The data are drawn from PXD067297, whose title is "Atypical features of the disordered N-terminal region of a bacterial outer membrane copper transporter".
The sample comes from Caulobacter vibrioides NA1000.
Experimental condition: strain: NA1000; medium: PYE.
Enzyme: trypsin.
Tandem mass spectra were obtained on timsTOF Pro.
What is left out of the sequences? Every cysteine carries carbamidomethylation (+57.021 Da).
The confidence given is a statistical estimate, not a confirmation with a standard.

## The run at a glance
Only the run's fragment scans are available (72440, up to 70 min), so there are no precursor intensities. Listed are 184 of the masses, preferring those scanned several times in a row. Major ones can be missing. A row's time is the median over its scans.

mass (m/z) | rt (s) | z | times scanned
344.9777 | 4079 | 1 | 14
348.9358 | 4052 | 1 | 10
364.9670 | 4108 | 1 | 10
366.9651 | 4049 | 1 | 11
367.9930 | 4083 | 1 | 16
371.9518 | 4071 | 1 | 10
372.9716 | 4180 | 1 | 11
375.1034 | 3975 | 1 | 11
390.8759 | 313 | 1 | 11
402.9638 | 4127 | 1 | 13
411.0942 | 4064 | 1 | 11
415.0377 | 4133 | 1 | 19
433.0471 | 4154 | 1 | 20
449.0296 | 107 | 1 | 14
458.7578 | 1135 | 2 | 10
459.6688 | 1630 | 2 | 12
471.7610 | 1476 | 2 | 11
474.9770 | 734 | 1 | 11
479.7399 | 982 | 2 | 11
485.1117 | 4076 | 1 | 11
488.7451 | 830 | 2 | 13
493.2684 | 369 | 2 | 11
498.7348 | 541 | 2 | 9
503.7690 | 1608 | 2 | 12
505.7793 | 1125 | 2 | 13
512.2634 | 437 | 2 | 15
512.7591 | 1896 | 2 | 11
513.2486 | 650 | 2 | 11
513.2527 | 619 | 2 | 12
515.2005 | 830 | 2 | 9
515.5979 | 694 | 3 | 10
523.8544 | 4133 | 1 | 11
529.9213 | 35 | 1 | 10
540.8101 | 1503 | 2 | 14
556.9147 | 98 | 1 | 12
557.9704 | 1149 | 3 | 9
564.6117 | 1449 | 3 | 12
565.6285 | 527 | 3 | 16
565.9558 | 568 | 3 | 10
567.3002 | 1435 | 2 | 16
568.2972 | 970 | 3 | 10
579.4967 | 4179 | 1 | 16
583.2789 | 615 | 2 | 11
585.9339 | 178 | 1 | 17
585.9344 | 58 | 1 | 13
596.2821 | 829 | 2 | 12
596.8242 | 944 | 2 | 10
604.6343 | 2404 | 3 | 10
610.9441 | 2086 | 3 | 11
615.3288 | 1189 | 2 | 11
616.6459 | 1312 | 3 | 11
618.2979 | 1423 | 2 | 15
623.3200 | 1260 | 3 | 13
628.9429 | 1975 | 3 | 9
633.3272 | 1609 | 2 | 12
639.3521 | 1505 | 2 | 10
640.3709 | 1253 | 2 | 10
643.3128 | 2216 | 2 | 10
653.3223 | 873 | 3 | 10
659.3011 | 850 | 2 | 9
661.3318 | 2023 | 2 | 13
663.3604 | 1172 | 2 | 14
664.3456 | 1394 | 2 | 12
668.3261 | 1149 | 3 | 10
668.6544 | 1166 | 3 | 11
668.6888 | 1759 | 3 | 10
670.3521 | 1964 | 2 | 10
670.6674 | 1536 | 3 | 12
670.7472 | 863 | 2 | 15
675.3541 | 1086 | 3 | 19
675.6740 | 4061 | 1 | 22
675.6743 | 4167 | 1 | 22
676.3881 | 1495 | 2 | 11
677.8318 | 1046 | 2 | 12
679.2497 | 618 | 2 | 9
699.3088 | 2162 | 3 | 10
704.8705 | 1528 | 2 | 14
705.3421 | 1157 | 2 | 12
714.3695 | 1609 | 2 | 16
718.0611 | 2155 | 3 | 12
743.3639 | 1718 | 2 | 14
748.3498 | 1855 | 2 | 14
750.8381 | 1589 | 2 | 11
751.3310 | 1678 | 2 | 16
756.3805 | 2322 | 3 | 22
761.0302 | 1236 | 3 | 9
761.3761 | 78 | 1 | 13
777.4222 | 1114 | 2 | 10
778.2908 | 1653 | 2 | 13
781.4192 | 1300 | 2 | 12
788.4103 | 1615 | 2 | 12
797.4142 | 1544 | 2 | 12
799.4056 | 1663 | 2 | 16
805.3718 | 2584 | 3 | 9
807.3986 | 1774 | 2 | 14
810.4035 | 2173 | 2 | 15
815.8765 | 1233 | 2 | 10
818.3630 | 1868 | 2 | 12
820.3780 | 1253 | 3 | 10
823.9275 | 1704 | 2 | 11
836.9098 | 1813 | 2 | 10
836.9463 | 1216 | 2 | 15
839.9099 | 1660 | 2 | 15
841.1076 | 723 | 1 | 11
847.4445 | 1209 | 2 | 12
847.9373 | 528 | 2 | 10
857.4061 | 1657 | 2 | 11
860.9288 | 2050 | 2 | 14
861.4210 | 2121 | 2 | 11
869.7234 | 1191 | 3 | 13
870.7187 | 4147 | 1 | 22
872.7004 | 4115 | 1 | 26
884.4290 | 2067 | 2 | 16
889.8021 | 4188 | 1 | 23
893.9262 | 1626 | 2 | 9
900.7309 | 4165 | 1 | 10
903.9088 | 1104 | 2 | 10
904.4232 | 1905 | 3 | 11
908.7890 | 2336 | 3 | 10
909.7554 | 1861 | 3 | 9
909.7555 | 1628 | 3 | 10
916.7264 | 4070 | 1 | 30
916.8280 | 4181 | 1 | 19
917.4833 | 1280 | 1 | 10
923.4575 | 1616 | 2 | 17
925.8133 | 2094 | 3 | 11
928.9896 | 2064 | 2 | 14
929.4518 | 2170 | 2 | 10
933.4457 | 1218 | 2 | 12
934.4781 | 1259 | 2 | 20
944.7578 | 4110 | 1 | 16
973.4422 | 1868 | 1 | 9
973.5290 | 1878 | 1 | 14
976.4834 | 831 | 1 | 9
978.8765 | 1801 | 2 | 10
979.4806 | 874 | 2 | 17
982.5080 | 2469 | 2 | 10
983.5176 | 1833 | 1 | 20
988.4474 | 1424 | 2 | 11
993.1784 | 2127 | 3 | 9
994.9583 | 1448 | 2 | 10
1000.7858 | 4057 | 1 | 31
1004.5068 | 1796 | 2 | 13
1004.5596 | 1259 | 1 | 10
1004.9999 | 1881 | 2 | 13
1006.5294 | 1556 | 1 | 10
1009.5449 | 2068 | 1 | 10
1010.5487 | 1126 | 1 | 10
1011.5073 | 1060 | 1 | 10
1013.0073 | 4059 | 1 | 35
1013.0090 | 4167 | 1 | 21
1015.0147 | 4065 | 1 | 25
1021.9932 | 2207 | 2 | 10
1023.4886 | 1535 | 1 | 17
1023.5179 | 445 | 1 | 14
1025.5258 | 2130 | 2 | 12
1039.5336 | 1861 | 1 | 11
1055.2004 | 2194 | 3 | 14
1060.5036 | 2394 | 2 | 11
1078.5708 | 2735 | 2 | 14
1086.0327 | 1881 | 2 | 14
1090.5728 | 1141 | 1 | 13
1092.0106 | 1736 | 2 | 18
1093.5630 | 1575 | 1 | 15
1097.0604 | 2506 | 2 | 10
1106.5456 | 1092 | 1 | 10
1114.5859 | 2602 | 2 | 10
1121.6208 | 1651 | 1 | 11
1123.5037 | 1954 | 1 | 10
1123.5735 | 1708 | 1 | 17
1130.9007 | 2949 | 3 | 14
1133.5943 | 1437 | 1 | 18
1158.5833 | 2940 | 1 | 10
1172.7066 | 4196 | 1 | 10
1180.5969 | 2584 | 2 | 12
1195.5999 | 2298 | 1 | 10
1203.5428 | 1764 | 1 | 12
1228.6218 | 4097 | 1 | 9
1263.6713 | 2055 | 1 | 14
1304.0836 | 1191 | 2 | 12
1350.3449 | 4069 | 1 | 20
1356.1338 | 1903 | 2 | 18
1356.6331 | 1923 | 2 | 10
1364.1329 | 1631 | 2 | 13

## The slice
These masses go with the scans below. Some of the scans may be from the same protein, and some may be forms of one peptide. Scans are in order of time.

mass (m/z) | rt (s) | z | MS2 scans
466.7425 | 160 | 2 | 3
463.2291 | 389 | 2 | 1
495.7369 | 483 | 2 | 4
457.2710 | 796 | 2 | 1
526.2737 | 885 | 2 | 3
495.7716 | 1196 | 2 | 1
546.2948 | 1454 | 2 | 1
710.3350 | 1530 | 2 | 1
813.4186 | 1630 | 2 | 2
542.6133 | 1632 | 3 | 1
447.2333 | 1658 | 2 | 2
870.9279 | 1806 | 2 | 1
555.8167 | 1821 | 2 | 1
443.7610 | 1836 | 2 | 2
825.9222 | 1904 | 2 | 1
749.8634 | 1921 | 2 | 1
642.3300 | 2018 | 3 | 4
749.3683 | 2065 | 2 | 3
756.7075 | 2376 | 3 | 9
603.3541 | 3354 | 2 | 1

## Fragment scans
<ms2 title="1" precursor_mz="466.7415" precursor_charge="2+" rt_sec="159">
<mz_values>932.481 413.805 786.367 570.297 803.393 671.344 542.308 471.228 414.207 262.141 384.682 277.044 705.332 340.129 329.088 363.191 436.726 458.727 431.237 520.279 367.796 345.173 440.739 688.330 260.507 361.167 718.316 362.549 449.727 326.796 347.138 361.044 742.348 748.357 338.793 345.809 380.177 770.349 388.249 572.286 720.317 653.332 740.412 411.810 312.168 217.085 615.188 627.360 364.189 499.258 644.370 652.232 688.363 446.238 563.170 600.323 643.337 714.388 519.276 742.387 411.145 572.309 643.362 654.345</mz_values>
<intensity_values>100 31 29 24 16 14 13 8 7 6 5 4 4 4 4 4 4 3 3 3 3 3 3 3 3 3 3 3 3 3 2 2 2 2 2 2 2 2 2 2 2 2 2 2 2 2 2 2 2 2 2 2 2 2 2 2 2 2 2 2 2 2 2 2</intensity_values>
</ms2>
Possible peptides:
* ARGEGVTDK	99%
Assignments: 262.141: y_2, 345.173: y_3-18, 384.682: b_8-18^2+, 414.207: b_4, 471.228: b_5, 519.276: y_5, 570.297: b_6, 653.332: b_7-18, 671.344: b_7, 705.332: y_7, 786.367: b_8, 932.481: precursor

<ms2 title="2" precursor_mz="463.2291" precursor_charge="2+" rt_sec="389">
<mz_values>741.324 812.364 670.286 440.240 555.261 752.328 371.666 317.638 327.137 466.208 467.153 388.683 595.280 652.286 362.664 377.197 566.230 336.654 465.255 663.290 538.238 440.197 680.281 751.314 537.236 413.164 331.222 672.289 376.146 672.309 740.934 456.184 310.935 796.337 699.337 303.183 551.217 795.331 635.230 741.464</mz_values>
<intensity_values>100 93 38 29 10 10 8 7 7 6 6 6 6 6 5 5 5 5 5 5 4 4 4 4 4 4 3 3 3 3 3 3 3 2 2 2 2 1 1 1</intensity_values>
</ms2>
Possible peptides:
* IAADDHQR	99%
Assignments: 303.183: y_2, 327.137: y_5-17^2+, 440.240: y_3, 538.238: y_4-17, 555.261: y_4, 652.286: y_5-18, 670.286: y_5, 741.324: y_6, 795.331: y_7-17, 812.364: y_7

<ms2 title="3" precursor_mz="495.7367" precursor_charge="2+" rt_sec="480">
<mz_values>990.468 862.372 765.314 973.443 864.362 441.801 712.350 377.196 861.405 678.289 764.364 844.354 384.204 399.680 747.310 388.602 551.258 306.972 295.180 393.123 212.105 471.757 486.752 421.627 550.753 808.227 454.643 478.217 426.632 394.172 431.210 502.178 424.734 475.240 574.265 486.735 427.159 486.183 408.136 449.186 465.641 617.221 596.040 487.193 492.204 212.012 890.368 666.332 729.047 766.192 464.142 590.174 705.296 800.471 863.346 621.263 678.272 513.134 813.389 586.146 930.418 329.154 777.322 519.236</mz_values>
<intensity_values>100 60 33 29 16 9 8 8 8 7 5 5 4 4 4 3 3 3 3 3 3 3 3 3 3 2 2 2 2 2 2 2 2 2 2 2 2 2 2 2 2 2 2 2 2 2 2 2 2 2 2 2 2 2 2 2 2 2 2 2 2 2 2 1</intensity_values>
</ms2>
Possible peptides:
* KPSGEDMAR	99%
Assignments: 295.180: b_3-18, 377.196: y_3, 399.680: b_8-18^2+, 486.183: PSGED internal, 486.735: precursor-18^2+, 617.221: PSGEDM internal, 621.263: y_5, 678.289: y_6, 747.310: y_7-18, 765.314: y_7, 844.354: y_8-18, 862.372: y_8, 990.468: precursor

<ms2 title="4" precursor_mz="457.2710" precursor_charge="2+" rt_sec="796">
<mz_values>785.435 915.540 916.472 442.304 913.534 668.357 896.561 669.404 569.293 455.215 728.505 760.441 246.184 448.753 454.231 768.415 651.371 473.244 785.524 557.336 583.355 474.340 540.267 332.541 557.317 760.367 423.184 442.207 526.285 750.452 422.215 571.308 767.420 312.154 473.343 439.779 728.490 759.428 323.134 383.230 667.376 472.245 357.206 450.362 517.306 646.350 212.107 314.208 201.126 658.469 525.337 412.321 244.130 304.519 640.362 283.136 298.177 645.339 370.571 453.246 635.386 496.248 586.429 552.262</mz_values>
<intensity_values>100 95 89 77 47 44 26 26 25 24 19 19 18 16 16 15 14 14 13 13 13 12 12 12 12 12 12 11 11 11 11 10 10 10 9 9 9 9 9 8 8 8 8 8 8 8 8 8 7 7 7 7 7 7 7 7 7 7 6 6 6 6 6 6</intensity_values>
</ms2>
Possible peptides:
* KDIDPVVK	99%
Assignments: 244.130: b_2, 246.184: y_2, 312.154: DPV internal, 442.304: y_4, 448.753: precursor-17^2+, 454.231: b_4-18, 455.215: b_4-17, 472.245: b_4, 552.262: b_5-17, 557.336: y_5, 569.293: b_5, 668.357: b_6, 767.420: b_7, 768.415: y_7-17, 785.435: y_7, 913.534: precursor

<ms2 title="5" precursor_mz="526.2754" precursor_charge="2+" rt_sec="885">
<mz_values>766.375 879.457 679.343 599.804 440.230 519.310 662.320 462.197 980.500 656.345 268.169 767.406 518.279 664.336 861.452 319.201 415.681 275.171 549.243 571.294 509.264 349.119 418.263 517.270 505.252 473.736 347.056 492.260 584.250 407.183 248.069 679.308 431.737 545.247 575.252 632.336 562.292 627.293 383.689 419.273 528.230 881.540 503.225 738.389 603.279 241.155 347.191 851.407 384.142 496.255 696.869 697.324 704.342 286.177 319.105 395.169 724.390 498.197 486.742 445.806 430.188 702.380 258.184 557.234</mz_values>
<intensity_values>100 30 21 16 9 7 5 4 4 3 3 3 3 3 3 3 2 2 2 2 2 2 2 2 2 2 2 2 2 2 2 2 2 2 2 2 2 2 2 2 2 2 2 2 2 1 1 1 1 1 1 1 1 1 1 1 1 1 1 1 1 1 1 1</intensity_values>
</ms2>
Possible peptides:
* ATISCTVTAK	99%
Assignments: 248.069: SC internal, 258.184: a_3, 268.169: b_3-18, 286.177: b_3, 319.201: y_3, 383.689: y_7^2+, 418.263: y_4, 440.230: y_8^2+, 462.197: TISC internal, 517.270: precursor-18^2+, 519.310: y_5, 662.320: y_6-17, 679.343: y_6, 766.375: y_7, 861.452: y_8-18, 879.457: y_8, 980.500: y_9

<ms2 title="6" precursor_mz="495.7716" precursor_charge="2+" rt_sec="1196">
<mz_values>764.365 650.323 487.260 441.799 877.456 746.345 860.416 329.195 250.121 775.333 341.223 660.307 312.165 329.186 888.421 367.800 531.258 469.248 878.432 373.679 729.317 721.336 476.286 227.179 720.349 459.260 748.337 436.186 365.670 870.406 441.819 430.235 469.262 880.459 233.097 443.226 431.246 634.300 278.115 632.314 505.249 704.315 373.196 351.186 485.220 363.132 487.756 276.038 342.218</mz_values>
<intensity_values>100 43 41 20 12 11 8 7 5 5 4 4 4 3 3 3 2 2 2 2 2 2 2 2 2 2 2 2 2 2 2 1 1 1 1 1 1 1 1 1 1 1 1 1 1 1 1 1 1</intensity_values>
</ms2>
Possible peptides:
* ILNYGTPGR	99%
Assignments: 227.179: b_2, 250.121: NY-28 internal, 278.115: NY internal, 312.165: y_3-17, 329.195: y_3, 341.223: b_3, 373.679: y_7-18^2+, 430.235: y_4, 436.186: NYGT internal, 469.248: y_5-18, 487.260: y_5, 632.314: y_6-18, 650.323: y_6, 746.345: y_7-18, 764.365: y_7, 860.416: y_8-17, 877.456: y_8

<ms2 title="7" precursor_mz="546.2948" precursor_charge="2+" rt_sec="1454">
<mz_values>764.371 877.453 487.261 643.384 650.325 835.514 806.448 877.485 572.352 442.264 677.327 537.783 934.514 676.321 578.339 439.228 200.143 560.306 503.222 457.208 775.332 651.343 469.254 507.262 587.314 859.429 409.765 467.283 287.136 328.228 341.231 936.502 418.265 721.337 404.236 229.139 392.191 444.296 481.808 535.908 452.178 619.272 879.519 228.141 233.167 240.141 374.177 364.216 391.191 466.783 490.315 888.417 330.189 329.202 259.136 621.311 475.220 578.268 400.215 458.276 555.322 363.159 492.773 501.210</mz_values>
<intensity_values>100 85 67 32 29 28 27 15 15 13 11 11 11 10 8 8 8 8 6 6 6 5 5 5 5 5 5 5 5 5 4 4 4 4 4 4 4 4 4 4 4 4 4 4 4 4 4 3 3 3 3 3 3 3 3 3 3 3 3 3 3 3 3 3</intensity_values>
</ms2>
Against scan 6, this peptide measures about 101.05 Da heavier. The peaks in common include that scan's y_5, y_6, y_7 and y_8. Moved by the same mass: that scan's b_2 to 328.228 (b_3 here), b_3 to 442.264 (b_4 here).
Possible peptides:
* TILNYGTPGR	70%
Assignments: 328.228: b_3, 374.177: y_7-17^2+, 439.228: y_8^2+, 442.264: b_4, 469.254: y_5-18, 487.261: y_5, 537.783: precursor-17^2+, 587.314: b_5-18, 650.325: y_6, 764.371: y_7, 859.429: y_8-18, 877.453: y_8

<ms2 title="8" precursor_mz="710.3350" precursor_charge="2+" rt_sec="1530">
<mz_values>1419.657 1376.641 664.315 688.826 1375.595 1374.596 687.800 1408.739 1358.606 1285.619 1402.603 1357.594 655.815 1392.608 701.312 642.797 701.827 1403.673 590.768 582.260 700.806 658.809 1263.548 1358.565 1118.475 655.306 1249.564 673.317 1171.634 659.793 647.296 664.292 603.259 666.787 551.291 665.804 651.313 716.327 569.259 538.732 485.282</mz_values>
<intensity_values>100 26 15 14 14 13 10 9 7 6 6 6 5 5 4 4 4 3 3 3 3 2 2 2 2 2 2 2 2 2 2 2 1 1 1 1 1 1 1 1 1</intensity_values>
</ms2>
Possible peptides: no peptide assigned

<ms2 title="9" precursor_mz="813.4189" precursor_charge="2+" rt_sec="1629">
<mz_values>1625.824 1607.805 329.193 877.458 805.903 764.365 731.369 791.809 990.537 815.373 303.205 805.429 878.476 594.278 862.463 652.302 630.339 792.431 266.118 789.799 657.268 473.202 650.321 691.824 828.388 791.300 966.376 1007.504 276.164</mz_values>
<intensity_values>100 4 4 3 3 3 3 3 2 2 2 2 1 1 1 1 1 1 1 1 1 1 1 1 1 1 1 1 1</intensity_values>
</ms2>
Against scan 6, this peptide measures about 635.29 Da heavier. The peaks in common include that scan's y_3, y_6, y_7 and y_8. Moved by the same mass: scan 6's b_2 to 862.463 (b_7 here).
Possible peptides:
* KDYQTILNYGTPGR	90%
Assignments: 329.193: y_3, 650.321: y_6, 731.369: b_6-18, 764.365: y_7, 862.463: b_7, 877.458: y_8, 990.537: y_9, 1625.824: precursor

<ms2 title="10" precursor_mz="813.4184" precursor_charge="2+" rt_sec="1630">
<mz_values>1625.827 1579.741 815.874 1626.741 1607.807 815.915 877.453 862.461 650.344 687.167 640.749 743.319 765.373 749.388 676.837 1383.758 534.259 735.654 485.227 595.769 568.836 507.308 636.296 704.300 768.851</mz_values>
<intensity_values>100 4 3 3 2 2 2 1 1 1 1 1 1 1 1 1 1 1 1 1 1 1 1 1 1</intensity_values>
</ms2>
Possible peptides:
* KDYQTILNYGTPGR	60%
Assignments: 636.296: b_5, 749.388: b_6, 862.461: b_7, 877.453: y_8, 1625.827: precursor

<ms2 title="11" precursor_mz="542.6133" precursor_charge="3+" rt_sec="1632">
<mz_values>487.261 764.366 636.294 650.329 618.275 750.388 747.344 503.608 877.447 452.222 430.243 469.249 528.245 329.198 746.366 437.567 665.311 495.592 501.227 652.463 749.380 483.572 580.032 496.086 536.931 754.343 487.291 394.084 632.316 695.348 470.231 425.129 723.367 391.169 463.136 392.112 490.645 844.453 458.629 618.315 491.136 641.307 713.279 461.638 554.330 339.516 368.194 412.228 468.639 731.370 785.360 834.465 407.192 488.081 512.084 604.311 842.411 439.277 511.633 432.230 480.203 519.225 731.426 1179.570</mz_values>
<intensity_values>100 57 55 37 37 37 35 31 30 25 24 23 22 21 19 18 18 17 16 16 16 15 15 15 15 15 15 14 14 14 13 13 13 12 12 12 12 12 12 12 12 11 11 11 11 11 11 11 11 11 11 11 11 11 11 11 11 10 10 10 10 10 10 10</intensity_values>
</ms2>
Same neutral mass as scan 9, in a different charge state and at about the same time. The peaks in common include that scan's y_3, y_6, y_7 and y_8.
Possible peptides:
* KDYQTILNYGTPGR	99%
Assignments: 329.198: y_3, 407.192: b_3, 412.228: y_4-18, 430.243: y_4, 469.249: y_5-18, 470.231: y_5-17, 487.261: y_5, 536.931: precursor-17^3+, 632.316: y_6-18, 636.294: b_5, 650.329: y_6, 731.370: b_6-18, 746.366: y_7-18, 747.344: y_7-17, 749.380: b_6, 764.366: y_7, 844.453: b_7-18, 877.447: y_8, 1179.570: b_10-17

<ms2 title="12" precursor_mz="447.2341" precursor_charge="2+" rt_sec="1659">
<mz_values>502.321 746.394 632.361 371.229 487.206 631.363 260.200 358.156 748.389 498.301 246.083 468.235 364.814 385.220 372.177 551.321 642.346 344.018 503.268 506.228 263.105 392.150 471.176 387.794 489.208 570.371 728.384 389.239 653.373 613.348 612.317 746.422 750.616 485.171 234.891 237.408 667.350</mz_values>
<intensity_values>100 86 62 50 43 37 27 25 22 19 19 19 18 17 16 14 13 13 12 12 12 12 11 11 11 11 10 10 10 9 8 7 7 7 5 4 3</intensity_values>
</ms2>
Possible peptides:
* FDELEIK	99%
Assignments: 260.200: y_2, 263.105: b_2, 371.229: y_3-18, 372.177: ELE internal, 389.239: y_3, 392.150: b_3, 487.206: DELE internal, 502.321: y_4, 613.348: y_5-18, 631.363: y_5, 728.384: y_6-18, 746.394: y_6

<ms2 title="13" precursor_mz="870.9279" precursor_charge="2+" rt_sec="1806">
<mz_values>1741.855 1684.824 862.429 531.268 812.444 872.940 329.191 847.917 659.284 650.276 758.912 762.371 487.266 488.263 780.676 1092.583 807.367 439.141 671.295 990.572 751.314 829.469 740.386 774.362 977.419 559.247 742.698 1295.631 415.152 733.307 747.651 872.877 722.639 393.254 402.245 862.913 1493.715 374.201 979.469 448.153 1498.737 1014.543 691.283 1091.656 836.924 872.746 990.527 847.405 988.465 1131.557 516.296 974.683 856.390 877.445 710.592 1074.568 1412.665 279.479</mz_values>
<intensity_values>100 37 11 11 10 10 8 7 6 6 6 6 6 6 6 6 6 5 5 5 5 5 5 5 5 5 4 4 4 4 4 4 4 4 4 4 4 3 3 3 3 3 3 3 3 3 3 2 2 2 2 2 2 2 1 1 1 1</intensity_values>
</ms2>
Against scan 9, the neutral mass is about 115.02 Da heavier. Shared peaks include scan 9's y_3, y_8 and y_9.
Possible peptides:
* DKDYQTILNYGTPGR	65%
Assignments: 329.191: y_3, 487.266: y_5, 650.276: b_5, 733.307: b_6-18, 751.314: b_6, 862.429: precursor-17^2+, 877.445: y_8, 990.527: y_9, 1074.568: y_10-17, 1412.665: b_12

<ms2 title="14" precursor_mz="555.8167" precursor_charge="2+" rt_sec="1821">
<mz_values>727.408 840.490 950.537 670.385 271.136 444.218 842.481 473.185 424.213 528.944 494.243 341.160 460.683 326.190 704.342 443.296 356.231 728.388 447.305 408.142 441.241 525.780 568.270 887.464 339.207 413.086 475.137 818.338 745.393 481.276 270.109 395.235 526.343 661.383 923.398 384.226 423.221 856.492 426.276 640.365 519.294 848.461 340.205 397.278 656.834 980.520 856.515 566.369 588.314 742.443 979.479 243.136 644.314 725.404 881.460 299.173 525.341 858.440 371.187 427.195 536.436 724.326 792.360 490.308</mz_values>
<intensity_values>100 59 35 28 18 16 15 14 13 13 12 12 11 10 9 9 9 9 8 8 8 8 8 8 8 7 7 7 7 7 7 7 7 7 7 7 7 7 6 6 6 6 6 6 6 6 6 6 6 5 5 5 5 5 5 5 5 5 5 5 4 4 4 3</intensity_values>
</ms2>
Possible peptides:
* AAQLGILPGDR	90%
Assignments: 270.109: PGD internal, 271.136: b_3, 384.226: b_4, 397.278: LGIL internal, 424.213: b_5-17, 427.195: y_4-17, 441.241: b_5, 444.218: y_4, 670.385: y_6, 727.408: y_7, 840.490: y_8, 950.537: y_9-18

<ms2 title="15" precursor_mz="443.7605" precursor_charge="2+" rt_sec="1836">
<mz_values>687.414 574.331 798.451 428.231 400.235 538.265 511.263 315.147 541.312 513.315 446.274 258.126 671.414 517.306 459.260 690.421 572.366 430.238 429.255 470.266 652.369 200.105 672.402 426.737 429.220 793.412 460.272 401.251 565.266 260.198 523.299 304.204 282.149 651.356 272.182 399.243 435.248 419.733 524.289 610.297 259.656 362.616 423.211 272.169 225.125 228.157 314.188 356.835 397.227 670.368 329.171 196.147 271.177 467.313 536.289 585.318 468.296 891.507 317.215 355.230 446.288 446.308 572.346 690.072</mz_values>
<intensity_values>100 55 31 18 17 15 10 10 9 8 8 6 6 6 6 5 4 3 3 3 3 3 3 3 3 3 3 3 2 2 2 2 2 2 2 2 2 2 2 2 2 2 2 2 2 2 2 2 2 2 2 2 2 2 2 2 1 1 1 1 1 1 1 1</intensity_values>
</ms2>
Possible peptides:
* AQLGAWIK	99%
Assignments: 200.105: b_2, 260.198: y_2, 429.255: y_3-17, 435.248: precursor-17^2+, 446.274: y_3, 517.306: y_4, 574.331: y_5, 610.297: b_6-17, 687.414: y_6, 798.451: y_7-17

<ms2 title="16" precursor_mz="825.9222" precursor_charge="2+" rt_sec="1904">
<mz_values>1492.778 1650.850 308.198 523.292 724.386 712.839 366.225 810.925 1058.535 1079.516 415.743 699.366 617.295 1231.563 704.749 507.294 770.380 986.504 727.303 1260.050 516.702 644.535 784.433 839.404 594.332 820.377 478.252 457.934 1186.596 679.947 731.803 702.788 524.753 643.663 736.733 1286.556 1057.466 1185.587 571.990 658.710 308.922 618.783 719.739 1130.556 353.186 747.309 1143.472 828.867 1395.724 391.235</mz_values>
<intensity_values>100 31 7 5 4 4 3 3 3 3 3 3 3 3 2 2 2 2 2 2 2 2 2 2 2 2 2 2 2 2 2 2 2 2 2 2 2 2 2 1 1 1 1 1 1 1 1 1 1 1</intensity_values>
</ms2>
Possible peptides:
* SAPPLGAAFDTPEHIK	95%
Assignments: 308.198: PPL internal, 353.186: b_4, 507.294: PPLGAA internal, 523.292: b_6, 594.332: b_7, 724.386: y_6, 986.504: y_8, 1185.587: y_11, 1186.596: y_11 isotope, 1395.724: y_13, 1492.778: y_14, 1650.850: precursor

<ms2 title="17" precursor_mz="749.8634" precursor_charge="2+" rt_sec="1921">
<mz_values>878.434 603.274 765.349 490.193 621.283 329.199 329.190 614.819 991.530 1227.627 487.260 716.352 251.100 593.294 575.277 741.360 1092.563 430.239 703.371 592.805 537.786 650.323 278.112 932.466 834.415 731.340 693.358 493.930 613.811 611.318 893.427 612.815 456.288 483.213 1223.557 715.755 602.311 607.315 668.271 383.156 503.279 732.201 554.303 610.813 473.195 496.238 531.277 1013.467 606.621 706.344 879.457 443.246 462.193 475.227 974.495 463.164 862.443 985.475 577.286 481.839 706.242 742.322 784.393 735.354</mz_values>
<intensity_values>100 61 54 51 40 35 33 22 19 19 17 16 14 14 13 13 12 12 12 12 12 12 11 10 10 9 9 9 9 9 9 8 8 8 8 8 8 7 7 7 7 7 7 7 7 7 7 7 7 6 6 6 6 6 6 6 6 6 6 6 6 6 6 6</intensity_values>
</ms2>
Against scan 11, this peptide measures about 127.11 Da lighter. Recurring here: scan 11's y_3, y_4, y_5 and y_6.
Possible peptides:
* DYQTILN(+0.98)YGTPGR	99%
Assignments: 251.100: a_2, 329.190: y_3, 430.239: y_4, 443.246: TILN(+0.98) internal, 487.260: y_5, 490.193: b_4-18, 593.294: a_5, 603.274: b_5-18, 610.813: y_11^2+, 611.318: y_11^2+ isotope, 621.283: b_5, 650.323: y_6, 716.352: b_6-18, 765.349: y_7, 878.434: y_8, 974.495: y_9-17, 1092.563: y_10

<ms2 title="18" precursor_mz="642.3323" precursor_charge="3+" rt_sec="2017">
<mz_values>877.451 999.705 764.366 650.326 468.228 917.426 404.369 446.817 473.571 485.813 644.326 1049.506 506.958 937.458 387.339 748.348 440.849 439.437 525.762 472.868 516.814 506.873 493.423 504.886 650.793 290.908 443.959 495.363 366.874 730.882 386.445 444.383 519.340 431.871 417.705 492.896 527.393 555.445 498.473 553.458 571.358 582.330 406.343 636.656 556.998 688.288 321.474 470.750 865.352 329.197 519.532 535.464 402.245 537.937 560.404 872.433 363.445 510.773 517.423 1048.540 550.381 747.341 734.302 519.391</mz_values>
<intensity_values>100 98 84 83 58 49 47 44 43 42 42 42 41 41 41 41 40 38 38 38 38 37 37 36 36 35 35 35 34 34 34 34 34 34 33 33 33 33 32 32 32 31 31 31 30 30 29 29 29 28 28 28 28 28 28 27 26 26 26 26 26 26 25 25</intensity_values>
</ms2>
Relative to scan 9, the neutral mass is about 299.15 Da heavier. The peaks in common include scan 9's y_3, y_6, y_7 and y_8.
Possible peptides:
* ALDKDYQTILNYGTPGR	85%
Assignments: 329.197: y_3, 417.705: b_7^2+, 468.228: b_8^2+, 636.656: precursor-17^3+, 650.326: y_6, 747.341: y_7-17, 764.366: y_7, 877.451: y_8, 917.426: b_8-18, 1048.540: b_9

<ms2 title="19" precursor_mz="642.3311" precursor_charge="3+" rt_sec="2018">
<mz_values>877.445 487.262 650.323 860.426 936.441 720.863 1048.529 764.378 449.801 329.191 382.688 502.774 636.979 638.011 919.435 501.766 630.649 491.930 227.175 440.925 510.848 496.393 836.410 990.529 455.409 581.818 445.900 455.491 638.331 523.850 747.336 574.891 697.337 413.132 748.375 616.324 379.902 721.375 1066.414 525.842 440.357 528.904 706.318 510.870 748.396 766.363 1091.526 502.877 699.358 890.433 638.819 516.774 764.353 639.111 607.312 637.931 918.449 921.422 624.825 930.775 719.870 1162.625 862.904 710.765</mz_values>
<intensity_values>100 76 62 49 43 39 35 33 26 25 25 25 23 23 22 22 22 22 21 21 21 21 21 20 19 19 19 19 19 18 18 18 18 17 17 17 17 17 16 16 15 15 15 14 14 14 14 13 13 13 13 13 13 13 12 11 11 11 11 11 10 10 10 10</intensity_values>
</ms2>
Same precursor as scan 18 and at about the same time. Recurring here: scan 18's b_9, y_3, y_6, y_7 and y_8.
Possible peptides:
* ALDKDYQTILNYGTPGR	90%
Assignments: 329.191: y_3, 382.688: y_7^2+, 487.262: y_5, 638.331: b_11^2+, 650.323: y_6, 719.870: b_12^2+, 747.336: y_7-17, 748.375: b_13^2+, 764.378: y_7, 860.426: y_8-17, 877.445: y_8, 990.529: y_9, 1048.529: b_9

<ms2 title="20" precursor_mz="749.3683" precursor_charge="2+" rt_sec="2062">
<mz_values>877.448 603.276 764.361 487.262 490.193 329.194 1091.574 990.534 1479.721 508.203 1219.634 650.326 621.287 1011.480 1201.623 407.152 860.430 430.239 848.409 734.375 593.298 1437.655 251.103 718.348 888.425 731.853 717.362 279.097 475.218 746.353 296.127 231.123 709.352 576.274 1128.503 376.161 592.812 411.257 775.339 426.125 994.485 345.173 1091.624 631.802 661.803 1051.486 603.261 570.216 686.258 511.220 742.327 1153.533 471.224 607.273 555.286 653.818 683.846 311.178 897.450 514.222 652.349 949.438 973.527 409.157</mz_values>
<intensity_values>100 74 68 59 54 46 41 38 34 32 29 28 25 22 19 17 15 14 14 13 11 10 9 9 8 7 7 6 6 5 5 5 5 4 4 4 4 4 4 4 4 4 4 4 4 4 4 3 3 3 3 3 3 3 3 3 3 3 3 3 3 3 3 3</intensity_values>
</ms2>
Relative to scan 17, this peptide measures about 0.99 Da lighter. Recurring here: that scan's b_5, y_3, y_4, y_5 and y_6. Moved by the same mass: scan 17's y_7 to 764.361, y_8 to 877.448, y_10 to 1091.574.
Possible peptides:
* DYQTILNYGTPGR	99%
Assignments: 251.103: a_2, 279.097: b_2, 329.194: y_3, 407.152: b_3, 430.239: y_4, 487.262: y_5, 490.193: b_4-18, 508.203: b_4, 603.276: b_5-18, 621.287: b_5, 650.326: y_6, 734.375: b_6, 746.353: y_7-18, 764.361: y_7, 848.409: b_7, 860.430: y_8-17, 877.448: y_8, 973.527: y_9-17, 990.534: y_9, 1011.480: b_8, 1051.486: b_9-17, 1091.574: y_10, 1201.623: y_11-18, 1219.634: y_11

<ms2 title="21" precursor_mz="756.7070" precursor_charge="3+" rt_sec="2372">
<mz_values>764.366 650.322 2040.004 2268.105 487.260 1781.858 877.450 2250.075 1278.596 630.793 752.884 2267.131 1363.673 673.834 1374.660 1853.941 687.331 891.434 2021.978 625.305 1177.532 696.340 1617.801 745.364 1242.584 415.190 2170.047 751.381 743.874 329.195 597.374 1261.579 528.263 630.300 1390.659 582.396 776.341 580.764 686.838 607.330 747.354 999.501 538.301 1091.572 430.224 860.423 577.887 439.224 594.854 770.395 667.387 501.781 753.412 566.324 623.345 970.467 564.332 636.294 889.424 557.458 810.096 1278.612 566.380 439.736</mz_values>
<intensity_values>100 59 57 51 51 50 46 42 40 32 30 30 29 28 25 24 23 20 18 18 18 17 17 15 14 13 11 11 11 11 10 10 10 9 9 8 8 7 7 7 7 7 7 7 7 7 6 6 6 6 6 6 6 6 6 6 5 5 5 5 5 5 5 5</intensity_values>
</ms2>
Compared with scan 17, this peptide measures about 769.39 Da heavier. The peaks in common include that scan's y_3, y_5 and y_6.
Possible peptides:
* VEN(+0.98)ALDKDYQTILNYGTPGR	90%
Assignments: 329.195: y_3, 415.190: b_4, 430.224: y_8-18^2+, 439.224: y_8^2+, 487.260: y_5, 528.263: b_5, 580.764: b_10-17^2+, 630.793: b_11-18^2+, 650.322: y_6, 687.331: b_12-18^2+, 696.340: b_12^2+, 743.874: b_13-18^2+, 747.354: y_7-17, 752.884: b_13^2+, 764.366: y_7, 860.423: y_8-17, 877.450: y_8, 891.434: b_15^2+, 970.467: b_17^2+, 1091.572: y_10, 1177.532: b_10, 1261.579: b_11-17, 1278.596: b_11, 1374.660: b_12-17, 1781.858: b_15, 1853.941: y_16, 2021.978: y_18-18, 2040.004: y_18, 2268.105: precursor

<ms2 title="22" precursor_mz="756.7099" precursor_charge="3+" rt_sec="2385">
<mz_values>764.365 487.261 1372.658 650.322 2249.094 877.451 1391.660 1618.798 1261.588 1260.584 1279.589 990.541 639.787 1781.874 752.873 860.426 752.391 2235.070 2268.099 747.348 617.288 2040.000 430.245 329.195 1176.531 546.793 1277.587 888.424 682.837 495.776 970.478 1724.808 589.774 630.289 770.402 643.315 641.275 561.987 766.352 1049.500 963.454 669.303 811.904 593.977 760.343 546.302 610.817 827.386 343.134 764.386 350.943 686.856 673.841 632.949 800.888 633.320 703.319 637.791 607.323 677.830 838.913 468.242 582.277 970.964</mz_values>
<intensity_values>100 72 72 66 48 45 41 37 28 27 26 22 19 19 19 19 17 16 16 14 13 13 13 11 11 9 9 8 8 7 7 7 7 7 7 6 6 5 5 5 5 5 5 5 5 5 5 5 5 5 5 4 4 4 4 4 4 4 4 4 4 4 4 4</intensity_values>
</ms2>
Same precursor as scan 21 and at about the same time. A modification may sit on another residue here, which would move the fragments between the two sites. Recurring here: that scan's b_15, b_17^2+, y_3, y_5, y_6, y_7, y_8 and y_18.
Possible peptides:
* VENALDKDYQ(+0.98)TILNYGTPGR	95%
Assignments: 329.195: y_3, 430.245: y_4, 487.261: y_5, 495.776: y_9^2+, 546.302: y_10^2+, 610.817: y_11^2+, 639.787: b_11^2+, 650.322: y_6, 747.348: y_7-17, 752.391: b_7-18, 752.873: b_13^2+, 764.365: y_7, 770.402: b_7, 800.888: b_14-18^2+, 860.426: y_8-17, 877.451: y_8, 970.478: b_17^2+, 990.541: y_9, 1260.584: b_11-18, 1261.588: b_11-18 isotope, 1391.660: b_12, 1618.798: b_14, 1724.808: y_15-17, 1781.874: b_15, 2040.000: y_18, 2268.099: precursor

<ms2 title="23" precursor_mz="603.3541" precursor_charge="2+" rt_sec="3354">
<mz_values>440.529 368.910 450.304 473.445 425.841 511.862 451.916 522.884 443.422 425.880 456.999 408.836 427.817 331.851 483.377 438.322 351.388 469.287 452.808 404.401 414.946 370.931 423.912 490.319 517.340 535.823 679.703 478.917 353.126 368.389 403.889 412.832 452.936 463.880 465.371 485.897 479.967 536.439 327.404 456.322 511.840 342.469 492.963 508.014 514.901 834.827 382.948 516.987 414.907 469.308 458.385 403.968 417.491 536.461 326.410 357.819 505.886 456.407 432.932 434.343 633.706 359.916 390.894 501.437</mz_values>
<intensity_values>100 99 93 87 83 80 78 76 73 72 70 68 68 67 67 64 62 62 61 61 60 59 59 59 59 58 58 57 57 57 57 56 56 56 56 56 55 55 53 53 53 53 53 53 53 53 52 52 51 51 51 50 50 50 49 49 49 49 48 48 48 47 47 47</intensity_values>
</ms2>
Possible peptides: no peptide assigned

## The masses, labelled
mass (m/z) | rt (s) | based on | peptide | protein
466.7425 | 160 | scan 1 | ARGEGVTDK | Phosphonates-binding protein (A0A0H3C4D8)
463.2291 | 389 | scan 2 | IAADDHQR | murG
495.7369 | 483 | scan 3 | KPSGEDMAR | tonB1
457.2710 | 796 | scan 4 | KDIDPVVK | Phosphonates-binding protein (A0A0H3C4D8)
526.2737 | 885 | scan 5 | ATISCTVTAK | tonB1
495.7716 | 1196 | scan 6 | ILNYGTPGR | Vitamin B12 receptor (A0A0H3C7I0)
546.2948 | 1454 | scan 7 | TILNYGTPGR (uncertain) | Vitamin B12 receptor (A0A0H3C7I0), if the peptide is right
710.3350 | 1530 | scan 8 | unknown | -
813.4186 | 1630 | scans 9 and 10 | KDYQTILNYGTPGR | Vitamin B12 receptor (A0A0H3C7I0)
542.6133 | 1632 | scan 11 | KDYQTILNYGTPGR | Vitamin B12 receptor (A0A0H3C7I0)
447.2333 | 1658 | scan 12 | FDELEIK | Methyltransferase (A0A0H3C6D5)
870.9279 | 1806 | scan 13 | DKDYQTILNYGTPGR (uncertain) | Vitamin B12 receptor (A0A0H3C7I0), if the peptide is right
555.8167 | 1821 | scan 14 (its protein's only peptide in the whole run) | AAQLGILPGDR | DUF192 domain-containing protein (A0A0H3C7Z0) (rests on one peptide)
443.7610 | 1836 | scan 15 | AQLGAWIK | Cytochrome c domain membrane protein (A0A0H3C9R9)
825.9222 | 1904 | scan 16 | SAPPLGAAFDTPEHIK | Cytochrome c domain membrane protein (A0A0H3C9R9)
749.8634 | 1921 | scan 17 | DYQTILN(+0.98)YGTPGR | Vitamin B12 receptor (A0A0H3C7I0)
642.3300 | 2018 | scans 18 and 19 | ALDKDYQTILNYGTPGR | Vitamin B12 receptor (A0A0H3C7I0)
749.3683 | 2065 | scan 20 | DYQTILNYGTPGR | Vitamin B12 receptor (A0A0H3C7I0)
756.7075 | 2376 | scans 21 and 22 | VENALDKDYQ(+0.98)TILNYGTPGR | Vitamin B12 receptor (A0A0H3C7I0)
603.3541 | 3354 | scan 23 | unknown | -

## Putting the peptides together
- Scans 1 and 4: 2 peptides of Phosphonates-binding protein (CCNA_00367, A0A0H3C4D8). These scans cover residues 213-221 and 240-247 of its 341 residues.
- Scans 3 and 5: 2 peptides of TonB1 protein (tonB1, A0A0H3C912). These scans cover residues 155-163 and 178-187 of its 243 residues.
- Scans 6, 9, 11, 17, 18, 19, 20, 21 and 22: 5 peptides of Vitamin B12 receptor (CCNA_01826, A0A0H3C7I0). These scans cover residues 621-640 of its 650 residues. Scans 7, 10 and 13 may belong here too.
- Scans 15 and 16: 2 peptides of Cytochrome c domain membrane protein (CCNA_02690, A0A0H3C9R9). These scans cover residues 337-352 and 382-389 of its 395 residues.